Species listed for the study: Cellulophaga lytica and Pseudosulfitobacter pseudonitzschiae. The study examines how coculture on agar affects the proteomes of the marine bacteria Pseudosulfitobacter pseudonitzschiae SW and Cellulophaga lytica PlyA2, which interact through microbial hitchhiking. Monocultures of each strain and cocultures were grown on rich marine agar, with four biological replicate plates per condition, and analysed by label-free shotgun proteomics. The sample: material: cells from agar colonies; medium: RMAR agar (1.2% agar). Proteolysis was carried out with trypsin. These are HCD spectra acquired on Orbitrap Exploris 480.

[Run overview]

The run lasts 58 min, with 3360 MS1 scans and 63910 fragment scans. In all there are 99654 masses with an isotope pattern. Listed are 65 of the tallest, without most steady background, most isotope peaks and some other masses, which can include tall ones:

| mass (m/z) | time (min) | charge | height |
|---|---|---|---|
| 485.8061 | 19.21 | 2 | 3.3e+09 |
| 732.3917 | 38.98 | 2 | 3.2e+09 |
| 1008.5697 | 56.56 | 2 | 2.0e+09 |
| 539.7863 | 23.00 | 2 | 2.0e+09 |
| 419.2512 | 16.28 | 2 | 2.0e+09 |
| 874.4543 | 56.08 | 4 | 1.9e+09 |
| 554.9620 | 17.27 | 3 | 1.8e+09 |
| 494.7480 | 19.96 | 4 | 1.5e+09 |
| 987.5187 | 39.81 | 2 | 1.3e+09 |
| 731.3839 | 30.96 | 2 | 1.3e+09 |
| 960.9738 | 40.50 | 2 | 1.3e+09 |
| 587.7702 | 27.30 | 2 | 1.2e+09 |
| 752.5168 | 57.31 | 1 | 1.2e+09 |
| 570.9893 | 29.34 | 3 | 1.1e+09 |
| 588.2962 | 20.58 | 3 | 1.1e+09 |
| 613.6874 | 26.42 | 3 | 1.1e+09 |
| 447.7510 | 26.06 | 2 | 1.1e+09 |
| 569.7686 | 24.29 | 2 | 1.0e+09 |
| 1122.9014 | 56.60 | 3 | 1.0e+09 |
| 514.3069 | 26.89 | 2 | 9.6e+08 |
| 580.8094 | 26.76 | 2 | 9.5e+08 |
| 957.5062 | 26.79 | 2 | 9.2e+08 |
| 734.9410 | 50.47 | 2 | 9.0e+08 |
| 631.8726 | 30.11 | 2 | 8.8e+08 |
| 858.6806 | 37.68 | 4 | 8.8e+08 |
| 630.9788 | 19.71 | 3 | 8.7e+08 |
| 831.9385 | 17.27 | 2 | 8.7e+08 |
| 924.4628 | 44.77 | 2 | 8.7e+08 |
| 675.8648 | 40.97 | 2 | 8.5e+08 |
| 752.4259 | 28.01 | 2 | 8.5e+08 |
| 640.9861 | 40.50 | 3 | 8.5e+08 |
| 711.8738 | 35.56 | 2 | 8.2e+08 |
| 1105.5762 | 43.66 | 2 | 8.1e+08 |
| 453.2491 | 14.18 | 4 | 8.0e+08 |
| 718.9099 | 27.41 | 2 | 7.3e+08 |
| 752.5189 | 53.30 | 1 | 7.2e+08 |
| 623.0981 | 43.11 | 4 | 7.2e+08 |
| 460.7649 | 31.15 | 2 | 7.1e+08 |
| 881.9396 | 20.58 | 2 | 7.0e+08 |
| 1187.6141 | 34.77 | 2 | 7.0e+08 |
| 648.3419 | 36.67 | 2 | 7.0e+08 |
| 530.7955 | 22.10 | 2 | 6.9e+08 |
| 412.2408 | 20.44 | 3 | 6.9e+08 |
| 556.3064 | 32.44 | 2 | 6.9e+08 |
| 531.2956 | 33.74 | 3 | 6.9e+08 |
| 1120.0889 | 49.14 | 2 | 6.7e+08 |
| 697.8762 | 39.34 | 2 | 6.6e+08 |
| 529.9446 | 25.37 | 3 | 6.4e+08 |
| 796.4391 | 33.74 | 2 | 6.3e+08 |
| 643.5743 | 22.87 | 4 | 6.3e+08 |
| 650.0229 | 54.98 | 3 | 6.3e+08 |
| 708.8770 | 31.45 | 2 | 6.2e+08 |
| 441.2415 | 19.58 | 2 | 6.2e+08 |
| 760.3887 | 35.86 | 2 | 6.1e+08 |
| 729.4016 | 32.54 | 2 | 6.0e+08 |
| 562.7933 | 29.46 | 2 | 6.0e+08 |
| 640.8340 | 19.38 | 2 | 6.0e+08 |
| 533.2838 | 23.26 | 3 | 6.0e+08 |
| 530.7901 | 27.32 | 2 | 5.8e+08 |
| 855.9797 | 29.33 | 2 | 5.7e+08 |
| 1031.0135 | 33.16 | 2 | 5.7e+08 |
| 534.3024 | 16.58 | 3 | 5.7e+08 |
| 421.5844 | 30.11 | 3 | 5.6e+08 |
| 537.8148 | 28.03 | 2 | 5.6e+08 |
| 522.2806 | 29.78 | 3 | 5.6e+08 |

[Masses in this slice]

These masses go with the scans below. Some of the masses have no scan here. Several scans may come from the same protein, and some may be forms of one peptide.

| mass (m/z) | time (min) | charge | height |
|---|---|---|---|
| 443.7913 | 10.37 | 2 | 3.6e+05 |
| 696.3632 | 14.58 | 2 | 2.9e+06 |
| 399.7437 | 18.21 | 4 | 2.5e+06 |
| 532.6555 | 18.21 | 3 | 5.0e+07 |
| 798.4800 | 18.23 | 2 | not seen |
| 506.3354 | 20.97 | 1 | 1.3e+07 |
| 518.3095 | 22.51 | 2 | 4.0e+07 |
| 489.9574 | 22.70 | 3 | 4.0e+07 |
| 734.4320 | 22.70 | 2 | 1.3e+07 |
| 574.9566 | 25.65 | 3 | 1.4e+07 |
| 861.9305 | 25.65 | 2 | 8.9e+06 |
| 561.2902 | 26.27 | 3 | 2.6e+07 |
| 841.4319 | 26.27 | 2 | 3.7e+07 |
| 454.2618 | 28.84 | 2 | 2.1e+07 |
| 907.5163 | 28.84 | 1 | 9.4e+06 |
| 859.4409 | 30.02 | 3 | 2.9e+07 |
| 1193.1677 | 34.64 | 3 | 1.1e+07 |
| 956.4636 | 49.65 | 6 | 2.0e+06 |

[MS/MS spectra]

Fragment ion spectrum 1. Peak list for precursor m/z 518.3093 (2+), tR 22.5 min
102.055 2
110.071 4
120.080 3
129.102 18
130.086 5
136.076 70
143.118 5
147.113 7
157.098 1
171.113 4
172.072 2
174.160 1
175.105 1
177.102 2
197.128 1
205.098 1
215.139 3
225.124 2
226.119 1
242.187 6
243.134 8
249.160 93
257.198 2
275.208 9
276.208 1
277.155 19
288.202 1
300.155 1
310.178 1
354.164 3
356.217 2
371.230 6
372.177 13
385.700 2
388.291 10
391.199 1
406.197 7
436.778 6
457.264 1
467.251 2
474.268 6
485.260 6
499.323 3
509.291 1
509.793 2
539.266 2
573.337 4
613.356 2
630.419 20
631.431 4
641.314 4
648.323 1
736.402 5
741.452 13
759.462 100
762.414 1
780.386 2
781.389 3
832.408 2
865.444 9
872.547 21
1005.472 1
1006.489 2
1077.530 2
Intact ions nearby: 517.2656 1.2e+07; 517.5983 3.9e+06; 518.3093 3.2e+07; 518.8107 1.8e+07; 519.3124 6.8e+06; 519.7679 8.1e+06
Peptide call: YIEIELKK, near certain
Source protein: Biopolymer transport protein ExbD/TolR (Celly_2040, F0RDV1)
Annotation:
147.11  y1
275.21  y2
388.29  y3
630.42  y5
759.46  y6
872.55  y7
436.78  y7^2
277.16  b2
406.20  b3
648.32  b5
129.10  y1-H2O
130.09  y1-NH3
257.20  y2-H2O
499.32  y4-H2O
741.45  y6-H2O
371.23  y6-H2O^2
249.16  a2
509.79  precursor-NH3^2
215.14  IE-CO internal
225.12  IE-H2O internal
242.19  LK internal
243.13  IE internal
354.16  EIE-H2O internal
356.22  IEI internal
372.18  EIE internal
485.26  IEIE internal
102.06  E immonium
136.08  Y immonium

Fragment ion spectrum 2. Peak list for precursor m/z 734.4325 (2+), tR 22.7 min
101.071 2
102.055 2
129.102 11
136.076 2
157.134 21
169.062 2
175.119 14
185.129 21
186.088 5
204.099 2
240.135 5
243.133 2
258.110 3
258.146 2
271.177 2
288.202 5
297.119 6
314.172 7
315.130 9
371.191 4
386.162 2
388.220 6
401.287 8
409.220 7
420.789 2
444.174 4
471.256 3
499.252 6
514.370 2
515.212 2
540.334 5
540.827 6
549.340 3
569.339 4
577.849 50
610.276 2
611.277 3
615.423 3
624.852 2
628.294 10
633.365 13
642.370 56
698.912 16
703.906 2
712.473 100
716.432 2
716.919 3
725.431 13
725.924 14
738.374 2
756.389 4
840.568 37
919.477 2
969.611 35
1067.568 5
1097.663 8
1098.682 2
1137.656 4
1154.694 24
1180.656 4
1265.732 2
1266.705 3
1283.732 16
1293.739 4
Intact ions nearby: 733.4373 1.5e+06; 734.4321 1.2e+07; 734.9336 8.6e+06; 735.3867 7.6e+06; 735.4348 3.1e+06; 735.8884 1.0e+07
Peptide call: ALEGQEKPTIILR, near certain
Source protein: Biopolymer transport protein ExbD/TolR (Celly_2040, F0RDV1)
Annotation:
175.12  y1
288.20  y2
401.29  y3
514.37  y4
615.42  y5
712.47  y6
840.57  y7
420.79  y7^2
969.61  y8
1097.66  y9
549.34  y9^2
1154.69  y10
577.85  y10^2
1283.73  y11
642.37  y11^2
698.91  y12^2
185.13  b2
314.17  b3
371.19  b4
499.25  b5
628.29  b6
756.39  b7
1067.57  b10
1180.66  b11
1293.74  b12
271.18  y2-NH3
540.33  y9-H2O^2
540.83  y9-NH3^2
1137.66  y10-NH3
569.34  y10-NH3^2
1265.73  y11-H2O
1266.71  y11-NH3
633.37  y11-H2O^2
738.37  b7-H2O
157.13  a2
471.26  a5
725.43  precursor-H2O^2
725.92  precursor-NH3^2
186.09  GQ internal
240.14  EK-H2O internal
243.13  LE internal
258.11  QE internal
258.15  EK internal
297.12  EGQ-H2O internal
315.13  EGQ internal
444.17  EGQE internal
101.07  Q immonium
102.06  E immonium

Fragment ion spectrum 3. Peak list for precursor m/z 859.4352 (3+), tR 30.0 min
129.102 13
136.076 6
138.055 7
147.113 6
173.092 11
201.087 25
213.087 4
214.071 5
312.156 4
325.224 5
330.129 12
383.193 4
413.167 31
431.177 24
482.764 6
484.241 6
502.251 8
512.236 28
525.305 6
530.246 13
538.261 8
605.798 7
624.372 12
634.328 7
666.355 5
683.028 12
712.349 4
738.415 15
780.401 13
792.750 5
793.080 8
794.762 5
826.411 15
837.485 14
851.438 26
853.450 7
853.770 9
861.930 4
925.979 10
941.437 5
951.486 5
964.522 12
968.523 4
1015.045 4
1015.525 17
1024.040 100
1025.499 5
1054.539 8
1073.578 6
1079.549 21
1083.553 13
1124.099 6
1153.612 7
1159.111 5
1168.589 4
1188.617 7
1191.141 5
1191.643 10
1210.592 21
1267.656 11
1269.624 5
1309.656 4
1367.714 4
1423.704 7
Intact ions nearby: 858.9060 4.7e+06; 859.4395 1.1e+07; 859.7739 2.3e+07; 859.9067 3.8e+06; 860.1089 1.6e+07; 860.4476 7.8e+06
Peptide call: AEETVPVKEAVNVMDIANKNNYK, very likely
Source protein: Biopolymer transport protein ExbD/TolR (Celly_2040, F0RDV1)
Annotation:
147.11  y1
538.26  y4
666.36  y5
780.40  y6
851.44  y7
964.52  y8
482.76  y8^2
1079.55  y9
1210.59  y10
605.80  y10^2
1309.66  y11
1423.70  y12
712.35  y12^2
861.93  y15^2
925.98  y16^2
1024.04  y18^2
1073.58  y19^2
1124.10  y20^2
1188.62  y21^2
792.75  y21^3
201.09  b2
330.13  b3
431.18  b4
530.25  b5
1054.54  b10
1153.61  b11
1267.66  b12
634.33  b12^2
129.10  y1-H2O
1015.53  y18-NH3^2
413.17  b4-H2O
512.24  b5-H2O
173.09  a2
502.25  a5
853.77  precursor-NH3^3
325.22  PVK internal
525.31  PVKEA internal
624.37  PVKEAV internal
136.08  Y immonium
793.08  y21^3 13C

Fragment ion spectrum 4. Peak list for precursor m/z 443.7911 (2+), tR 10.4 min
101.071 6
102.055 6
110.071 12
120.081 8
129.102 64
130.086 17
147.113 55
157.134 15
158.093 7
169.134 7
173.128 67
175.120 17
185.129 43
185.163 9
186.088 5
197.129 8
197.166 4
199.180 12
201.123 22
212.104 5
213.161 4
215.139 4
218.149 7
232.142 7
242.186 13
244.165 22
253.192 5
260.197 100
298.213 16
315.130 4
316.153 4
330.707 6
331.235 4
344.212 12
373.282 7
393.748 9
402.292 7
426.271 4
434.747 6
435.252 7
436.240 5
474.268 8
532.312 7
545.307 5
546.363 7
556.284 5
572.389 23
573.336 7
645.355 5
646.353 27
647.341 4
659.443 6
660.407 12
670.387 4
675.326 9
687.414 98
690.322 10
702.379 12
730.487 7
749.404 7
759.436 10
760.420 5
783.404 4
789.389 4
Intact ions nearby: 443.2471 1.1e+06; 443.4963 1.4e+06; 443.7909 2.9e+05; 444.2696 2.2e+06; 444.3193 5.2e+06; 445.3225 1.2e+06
Peptide call: unidentified

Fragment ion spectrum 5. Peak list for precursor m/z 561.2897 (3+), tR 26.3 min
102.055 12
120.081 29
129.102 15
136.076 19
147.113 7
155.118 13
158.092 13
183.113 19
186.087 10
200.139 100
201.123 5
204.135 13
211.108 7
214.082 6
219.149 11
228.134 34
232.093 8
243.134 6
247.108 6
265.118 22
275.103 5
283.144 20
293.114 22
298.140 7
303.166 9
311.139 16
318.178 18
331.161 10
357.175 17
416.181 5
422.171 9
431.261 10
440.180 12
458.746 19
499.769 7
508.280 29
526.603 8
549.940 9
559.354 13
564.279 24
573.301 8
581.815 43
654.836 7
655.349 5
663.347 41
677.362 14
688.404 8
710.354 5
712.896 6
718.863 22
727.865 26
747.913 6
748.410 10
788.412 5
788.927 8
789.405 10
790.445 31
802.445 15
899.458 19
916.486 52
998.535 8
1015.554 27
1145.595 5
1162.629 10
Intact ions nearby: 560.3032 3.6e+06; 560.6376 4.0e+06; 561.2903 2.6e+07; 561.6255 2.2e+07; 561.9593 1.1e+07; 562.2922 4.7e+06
Peptide call: NLEYFVNNEKINGK, near certain
Source protein: Biopolymer transport protein ExbD/TolR (Celly_2040, F0RDV1)
Annotation:
147.11  y1
204.14  y2
318.18  y3
431.26  y4
559.35  y5
688.40  y6
802.45  y7
916.49  y8
458.75  y8^2
1015.55  y9
508.28  y9^2
1162.63  y10
581.82  y10^2
663.35  y11^2
727.87  y12^2
228.13  b2
357.18  b3
129.10  y1-H2O
899.46  y8-NH3
998.54  y9-NH3
499.77  y9-NH3^2
1145.60  y10-NH3
573.30  y10-NH3^2
654.84  y11-NH3^2
718.86  y12-H2O^2
211.11  b2-NH3
200.14  a2
243.13  LE internal
265.12  EY-CO internal
275.10  EY-H2O internal
283.14  YF-CO internal
293.11  EY internal
311.14  YF internal
422.17  EYF-H2O internal
440.18  EYF internal
102.06  E immonium
120.08  F immonium
136.08  Y immonium
Likely co-fragmented peptide: SSGVILPEYR (2+), giving b3 232.09, b4 331.16, y4 564.28, y5 677.36, y6 790.45

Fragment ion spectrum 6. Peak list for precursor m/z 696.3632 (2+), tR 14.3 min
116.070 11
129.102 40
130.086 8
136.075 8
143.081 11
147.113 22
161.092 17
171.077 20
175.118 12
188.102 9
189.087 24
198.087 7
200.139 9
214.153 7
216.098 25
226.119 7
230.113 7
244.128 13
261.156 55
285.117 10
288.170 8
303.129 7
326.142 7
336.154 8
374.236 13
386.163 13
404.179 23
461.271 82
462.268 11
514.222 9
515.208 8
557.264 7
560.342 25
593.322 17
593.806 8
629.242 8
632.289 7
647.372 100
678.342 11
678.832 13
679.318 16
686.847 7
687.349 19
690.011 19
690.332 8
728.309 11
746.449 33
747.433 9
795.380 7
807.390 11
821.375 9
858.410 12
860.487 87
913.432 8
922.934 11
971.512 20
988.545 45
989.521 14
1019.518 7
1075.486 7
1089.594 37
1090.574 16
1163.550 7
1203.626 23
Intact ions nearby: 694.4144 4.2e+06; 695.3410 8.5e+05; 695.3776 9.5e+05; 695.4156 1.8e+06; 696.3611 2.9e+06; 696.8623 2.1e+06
Peptide call: STNTQNVSVSINK, near certain
Source protein: Biopolymer transport protein ExbD/TolR (Celly_2040, F0RDV1)
Annotation:
147.11  y1
261.16  y2
374.24  y3
461.27  y4
560.34  y5
647.37  y6
746.45  y7
860.49  y8
988.55  y9
1089.59  y10
1203.63  y11
189.09  b2
303.13  b3
404.18  b4
129.10  y1-H2O
130.09  y1-NH3
244.13  y2-NH3
971.51  y9-NH3
593.32  y11-H2O^2
593.81  y11-NH3^2
171.08  b2-H2O
285.12  b3-H2O
386.16  b4-H2O
514.22  b5-H2O
515.21  b5-NH3
913.43  b9-H2O
161.09  a2
687.35  precursor-H2O^2
188.10  TN-CO internal
198.09  TN-H2O internal
216.10  TN internal
230.11  TQ internal

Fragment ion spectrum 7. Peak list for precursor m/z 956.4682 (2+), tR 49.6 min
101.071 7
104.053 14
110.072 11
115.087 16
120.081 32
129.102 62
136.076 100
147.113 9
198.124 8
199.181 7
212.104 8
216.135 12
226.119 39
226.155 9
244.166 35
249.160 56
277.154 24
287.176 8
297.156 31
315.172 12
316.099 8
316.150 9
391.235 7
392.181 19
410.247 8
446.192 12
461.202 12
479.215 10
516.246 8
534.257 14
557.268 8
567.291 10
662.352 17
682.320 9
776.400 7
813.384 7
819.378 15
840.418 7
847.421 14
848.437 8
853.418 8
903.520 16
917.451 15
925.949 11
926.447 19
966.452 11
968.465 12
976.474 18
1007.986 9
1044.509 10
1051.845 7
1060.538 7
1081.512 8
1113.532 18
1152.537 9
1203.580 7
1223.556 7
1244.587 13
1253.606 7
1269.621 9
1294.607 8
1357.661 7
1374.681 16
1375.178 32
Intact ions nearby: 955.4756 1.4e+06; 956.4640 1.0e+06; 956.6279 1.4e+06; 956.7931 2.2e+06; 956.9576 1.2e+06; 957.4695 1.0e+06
Peptide call: unidentified

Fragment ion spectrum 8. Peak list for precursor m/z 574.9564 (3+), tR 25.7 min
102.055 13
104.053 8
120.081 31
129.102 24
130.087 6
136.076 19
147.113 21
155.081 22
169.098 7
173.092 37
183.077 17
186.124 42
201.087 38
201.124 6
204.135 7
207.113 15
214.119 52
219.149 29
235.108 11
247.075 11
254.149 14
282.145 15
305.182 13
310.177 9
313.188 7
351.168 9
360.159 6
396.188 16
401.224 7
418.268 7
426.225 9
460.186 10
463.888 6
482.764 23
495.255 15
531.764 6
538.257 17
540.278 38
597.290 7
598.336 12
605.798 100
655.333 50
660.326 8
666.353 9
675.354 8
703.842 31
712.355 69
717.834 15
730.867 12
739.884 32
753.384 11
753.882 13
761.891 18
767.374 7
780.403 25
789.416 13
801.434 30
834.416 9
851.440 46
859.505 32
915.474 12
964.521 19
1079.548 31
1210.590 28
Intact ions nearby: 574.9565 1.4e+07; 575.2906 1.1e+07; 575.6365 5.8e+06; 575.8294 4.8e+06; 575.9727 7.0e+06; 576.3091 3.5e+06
Compared with scan 3, the neutral mass is about 853.44 Da lighter. Recurring here: that scan's y6, y7, y8, y8^2, y9, y10, y10^2 and y12^2. Shifted by that mass, divided by the ion's charge: that scan's y21^2 to 761.89 (y13^2 here).
Peptide call: EAVNVMDIANKNNYK, near certain
Source protein: Biopolymer transport protein ExbD/TolR (Celly_2040, F0RDV1)
Annotation:
147.11  y1
310.18  y2
538.26  y4
666.35  y5
780.40  y6
851.44  y7
426.23  y7^2
964.52  y8
482.76  y8^2
1079.55  y9
540.28  y9^2
1210.59  y10
605.80  y10^2
655.33  y11^2
712.36  y12^2
761.89  y13^2
201.09  b2
129.10  y1-H2O
130.09  y1-NH3
834.42  y7-NH3
531.76  y9-NH3^2
597.29  y10-NH3^2
703.84  y12-NH3^2
183.08  b2-H2O
282.15  b3-H2O
396.19  b4-H2O
495.26  b5-H2O
102.06  a1
173.09  a2
186.12  VN-CO internal
214.12  VN internal
247.08  MD internal
313.19  VNV internal
360.16  MDI internal
460.19  NVMD internal
104.05  M immonium
136.08  Y immonium

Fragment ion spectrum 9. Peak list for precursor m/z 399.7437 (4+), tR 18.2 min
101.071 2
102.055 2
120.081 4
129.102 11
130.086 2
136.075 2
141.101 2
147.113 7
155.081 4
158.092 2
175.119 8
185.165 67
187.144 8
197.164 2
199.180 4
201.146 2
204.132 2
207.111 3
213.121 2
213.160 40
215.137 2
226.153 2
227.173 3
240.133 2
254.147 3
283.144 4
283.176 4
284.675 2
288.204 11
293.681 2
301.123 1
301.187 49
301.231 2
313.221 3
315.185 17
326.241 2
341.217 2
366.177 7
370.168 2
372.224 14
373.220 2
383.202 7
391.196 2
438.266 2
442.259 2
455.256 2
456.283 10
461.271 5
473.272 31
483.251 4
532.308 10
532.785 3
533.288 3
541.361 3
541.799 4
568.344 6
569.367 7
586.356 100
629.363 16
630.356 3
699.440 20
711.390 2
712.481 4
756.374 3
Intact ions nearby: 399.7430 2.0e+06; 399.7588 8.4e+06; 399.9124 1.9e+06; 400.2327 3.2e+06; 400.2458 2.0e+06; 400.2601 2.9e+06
Compared with scan 2, this peptide measures about 128.10 Da heavier. The peaks in common include that scan's y1, y2 and y6. Moved by the same mass: scan 2's b2 to 313.22 (b3 here), b3 to 442.26 (b4 here), b6 to 756.37 (b7 here).
Peptide call: KALEGQEKPTIILR, very likely
Source protein: Biopolymer transport protein ExbD/TolR (Celly_2040, F0RDV1)
Annotation:
175.12  y1
288.20  y2
201.15  y3^2
712.48  y6
313.22  b3
442.26  b4
756.37  b7
541.80  b10^2
158.09  y1-NH3
213.12  b4-NH3^2
532.79  b10-H2O^2
533.29  b10-NH3^2
101.07  Q immonium
102.06  E immonium
Likely co-fragmented peptide: VLLTAPGK (2+), giving y1 147.11, y2 204.13, b2 213.16, y3 301.19, b3 326.24, y4 372.22, y5 473.27, y6 586.36, y7 699.44

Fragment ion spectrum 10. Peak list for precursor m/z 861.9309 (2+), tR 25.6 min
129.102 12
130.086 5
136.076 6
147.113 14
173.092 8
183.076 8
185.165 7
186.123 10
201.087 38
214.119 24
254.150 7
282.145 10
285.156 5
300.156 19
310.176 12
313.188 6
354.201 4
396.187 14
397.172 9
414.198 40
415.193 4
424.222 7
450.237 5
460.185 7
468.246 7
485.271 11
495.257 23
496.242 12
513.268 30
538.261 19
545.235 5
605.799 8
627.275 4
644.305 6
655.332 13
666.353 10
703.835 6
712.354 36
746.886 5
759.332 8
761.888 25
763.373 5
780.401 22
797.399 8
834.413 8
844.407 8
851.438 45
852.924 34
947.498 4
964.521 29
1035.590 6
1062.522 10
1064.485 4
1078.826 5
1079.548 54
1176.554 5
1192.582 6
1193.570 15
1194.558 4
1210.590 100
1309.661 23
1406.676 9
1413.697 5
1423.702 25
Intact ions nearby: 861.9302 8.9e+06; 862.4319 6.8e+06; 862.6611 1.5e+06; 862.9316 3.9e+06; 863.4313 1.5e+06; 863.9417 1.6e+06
The same neutral mass as scan 8, at another charge and at about the same time. Recurring here: that scan's y7, y8, y9, y10, y10^2, y11^2, y12^2 and y13^2.
Peptide call: EAVNVMDIANKNNYK, near certain
Source protein: Biopolymer transport protein ExbD/TolR (Celly_2040, F0RDV1)
Annotation:
147.11  y1
310.18  y2
424.22  y3
538.26  y4
666.35  y5
780.40  y6
851.44  y7
964.52  y8
1079.55  y9
1210.59  y10
605.80  y10^2
1309.66  y11
655.33  y11^2
1423.70  y12
712.35  y12^2
761.89  y13^2
201.09  b2
300.16  b3
414.20  b4
513.27  b5
644.31  b6
759.33  b7
129.10  y1-H2O
130.09  y1-NH3
763.37  y6-NH3
834.41  y7-NH3
947.50  y8-NH3
1062.52  y9-NH3
1192.58  y10-H2O
1193.57  y10-NH3
1406.68  y12-NH3
703.84  y12-NH3^2
183.08  b2-H2O
282.15  b3-H2O
396.19  b4-H2O
397.17  b4-NH3
495.26  b5-H2O
496.24  b5-NH3
627.28  b6-NH3
173.09  a2
485.27  a5
852.92  precursor-H2O^2
186.12  VN-CO internal
214.12  VN internal
285.16  AVN internal
313.19  VNV internal
460.19  NVMD internal
136.08  Y immonium

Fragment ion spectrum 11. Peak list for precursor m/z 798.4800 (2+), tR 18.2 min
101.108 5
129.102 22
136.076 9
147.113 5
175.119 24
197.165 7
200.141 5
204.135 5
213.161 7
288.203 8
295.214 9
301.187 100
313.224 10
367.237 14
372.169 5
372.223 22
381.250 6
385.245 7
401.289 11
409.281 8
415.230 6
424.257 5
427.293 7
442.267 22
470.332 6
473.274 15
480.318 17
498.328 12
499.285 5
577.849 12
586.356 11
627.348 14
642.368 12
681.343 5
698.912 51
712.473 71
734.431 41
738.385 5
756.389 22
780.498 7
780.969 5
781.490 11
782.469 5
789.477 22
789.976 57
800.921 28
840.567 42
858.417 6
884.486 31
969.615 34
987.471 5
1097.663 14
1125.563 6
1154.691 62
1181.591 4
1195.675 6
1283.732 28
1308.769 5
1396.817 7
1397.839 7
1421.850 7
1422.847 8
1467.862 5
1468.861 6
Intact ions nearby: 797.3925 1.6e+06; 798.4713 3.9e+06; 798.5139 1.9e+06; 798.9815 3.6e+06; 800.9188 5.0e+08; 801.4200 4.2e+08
Same neutral mass as scan 9, at another charge and at about the same time. Recurring here: scan 9's b3, b4, b7, y1, y2 and y6.
Peptide call: KALEGQEKPTIILR, near certain
Source protein: Biopolymer transport protein ExbD/TolR (Celly_2040, F0RDV1)
Annotation:
175.12  y1
288.20  y2
401.29  y3
712.47  y6
840.57  y7
969.62  y8
1097.66  y9
1154.69  y10
577.85  y10^2
1283.73  y11
642.37  y11^2
1396.82  y12
698.91  y12^2
1467.86  y13
734.43  y13^2
200.14  b2
313.22  b3
442.27  b4
499.29  b5
627.35  b6
756.39  b7
884.49  b8
1195.68  b11
1421.85  b13
295.21  b3-H2O
424.26  b4-H2O
738.39  b7-H2O
101.11  a1
789.48  precursor-H2O^2
1422.85  b13 13C
1468.86  y13 13C

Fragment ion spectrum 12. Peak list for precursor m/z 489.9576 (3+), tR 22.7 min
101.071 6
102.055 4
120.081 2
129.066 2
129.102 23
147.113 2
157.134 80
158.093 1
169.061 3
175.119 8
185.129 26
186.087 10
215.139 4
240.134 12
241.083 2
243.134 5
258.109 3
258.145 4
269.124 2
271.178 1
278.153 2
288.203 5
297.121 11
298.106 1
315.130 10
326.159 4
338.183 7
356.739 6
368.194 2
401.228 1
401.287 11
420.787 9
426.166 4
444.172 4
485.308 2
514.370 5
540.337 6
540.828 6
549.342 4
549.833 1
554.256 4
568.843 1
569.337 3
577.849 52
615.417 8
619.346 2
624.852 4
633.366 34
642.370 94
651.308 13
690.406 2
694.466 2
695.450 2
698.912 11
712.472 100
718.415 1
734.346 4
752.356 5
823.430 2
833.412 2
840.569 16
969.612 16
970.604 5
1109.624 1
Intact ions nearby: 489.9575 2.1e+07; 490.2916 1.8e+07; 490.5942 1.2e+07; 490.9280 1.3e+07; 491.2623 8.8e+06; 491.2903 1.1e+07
Same neutral mass as scan 2, at another charge and at about the same time. The peaks in common include scan 2's y6, y7, y7^2, y8, y9^2, y10^2, y11^2 and y12^2.
Peptide call: ALEGQEKPTIILR, near certain
Source protein: Biopolymer transport protein ExbD/TolR (Celly_2040, F0RDV1)
Annotation:
175.12  y1
288.20  y2
401.29  y3
514.37  y4
615.42  y5
712.47  y6
356.74  y6^2
840.57  y7
420.79  y7^2
969.61  y8
485.31  y8^2
549.34  y9^2
577.85  y10^2
642.37  y11^2
698.91  y12^2
185.13  b2
158.09  y1-NH3
271.18  y2-NH3
694.47  y6-H2O
695.45  y6-NH3
540.34  y9-H2O^2
540.83  y9-NH3^2
568.84  y10-H2O^2
569.34  y10-NH3^2
633.37  y11-H2O^2
157.13  a2
186.09  GQ internal
215.14  TI internal
240.13  EK-H2O internal
243.13  LE internal
258.11  QE internal
258.15  EK internal
297.12  EGQ-H2O internal
315.13  EGQ internal
444.17  EGQE internal
101.07  Q immonium
102.06  E immonium

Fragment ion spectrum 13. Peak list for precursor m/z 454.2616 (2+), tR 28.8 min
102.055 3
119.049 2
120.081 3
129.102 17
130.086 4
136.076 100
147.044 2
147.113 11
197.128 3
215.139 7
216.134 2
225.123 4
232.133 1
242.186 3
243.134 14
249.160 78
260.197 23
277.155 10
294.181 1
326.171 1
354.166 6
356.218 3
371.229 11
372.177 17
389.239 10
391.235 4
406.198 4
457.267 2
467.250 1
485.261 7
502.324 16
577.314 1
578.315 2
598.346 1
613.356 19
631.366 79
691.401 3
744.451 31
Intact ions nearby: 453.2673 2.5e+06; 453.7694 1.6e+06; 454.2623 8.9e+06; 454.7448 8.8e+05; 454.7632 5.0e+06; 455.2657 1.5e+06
Against scan 1, this peptide measures about 128.10 Da lighter. Shared peaks include that scan's b2, b3 and y1. Shifted by that mass: scan 1's y3 to 260.20 (y2 here), y5 to 502.32 (y4 here), y6 to 631.37 (y5 here), y7 to 744.45 (y6 here).
Peptide call: YIEIELK, near certain
Source protein: Biopolymer transport protein ExbD/TolR (Celly_2040, F0RDV1)
Annotation:
147.11  y1
260.20  y2
389.24  y3
502.32  y4
631.37  y5
744.45  y6
277.16  b2
406.20  b3
129.10  y1-H2O
130.09  y1-NH3
242.19  y2-H2O
371.23  y3-H2O
613.36  y5-H2O
249.16  a2
215.14  IE-CO internal
225.12  IE-H2O internal
243.13  IE internal
354.17  EIE-H2O internal
356.22  IEI internal
372.18  EIE internal
485.26  IEIE internal
102.06  E immonium
136.08  Y immonium

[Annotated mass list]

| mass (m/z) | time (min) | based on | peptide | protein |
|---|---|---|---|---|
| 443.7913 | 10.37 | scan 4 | unknown | - |
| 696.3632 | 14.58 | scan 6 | STNTQNVSVSINK | Biopolymer transport protein ExbD/TolR (F0RDV1) |
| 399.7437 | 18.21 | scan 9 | KALEGQEKPTIILR | Biopolymer transport protein ExbD/TolR (F0RDV1) |
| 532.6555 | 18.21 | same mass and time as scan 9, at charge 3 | KALEGQEKPTIILR | Biopolymer transport protein ExbD/TolR (F0RDV1) |
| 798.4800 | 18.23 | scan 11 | KALEGQEKPTIILR | Biopolymer transport protein ExbD/TolR (F0RDV1) |
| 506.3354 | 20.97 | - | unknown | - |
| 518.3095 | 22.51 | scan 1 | YIEIELKK | Biopolymer transport protein ExbD/TolR (F0RDV1) |
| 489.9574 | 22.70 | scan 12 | ALEGQEKPTIILR | Biopolymer transport protein ExbD/TolR (F0RDV1) |
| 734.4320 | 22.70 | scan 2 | ALEGQEKPTIILR | Biopolymer transport protein ExbD/TolR (F0RDV1) |
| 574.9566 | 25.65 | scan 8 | EAVNVMDIANKNNYK | Biopolymer transport protein ExbD/TolR (F0RDV1) |
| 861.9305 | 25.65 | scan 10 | EAVNVMDIANKNNYK | Biopolymer transport protein ExbD/TolR (F0RDV1) |
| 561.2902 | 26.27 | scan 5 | NLEYFVNNEKINGK | Biopolymer transport protein ExbD/TolR (F0RDV1) |
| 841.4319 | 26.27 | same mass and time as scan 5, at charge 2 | NLEYFVNNEKINGK | Biopolymer transport protein ExbD/TolR (F0RDV1) |
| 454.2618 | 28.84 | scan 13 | YIEIELK | Biopolymer transport protein ExbD/TolR (F0RDV1) |
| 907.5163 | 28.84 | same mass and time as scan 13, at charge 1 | YIEIELK | Biopolymer transport protein ExbD/TolR (F0RDV1) |
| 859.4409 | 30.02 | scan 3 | AEETVPVKEAVNVMDIANKNNYK | Biopolymer transport protein ExbD/TolR (F0RDV1) |
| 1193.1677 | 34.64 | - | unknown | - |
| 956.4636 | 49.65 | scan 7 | unknown | - |

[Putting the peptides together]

- Scans 1, 2, 3, 5, 6, 8, 9, 10, 11, 12 and 13: 8 peptides of Biopolymer transport protein ExbD/TolR (Celly_2040, F0RDV1). These scans cover residues 50-120 of its 128 residues.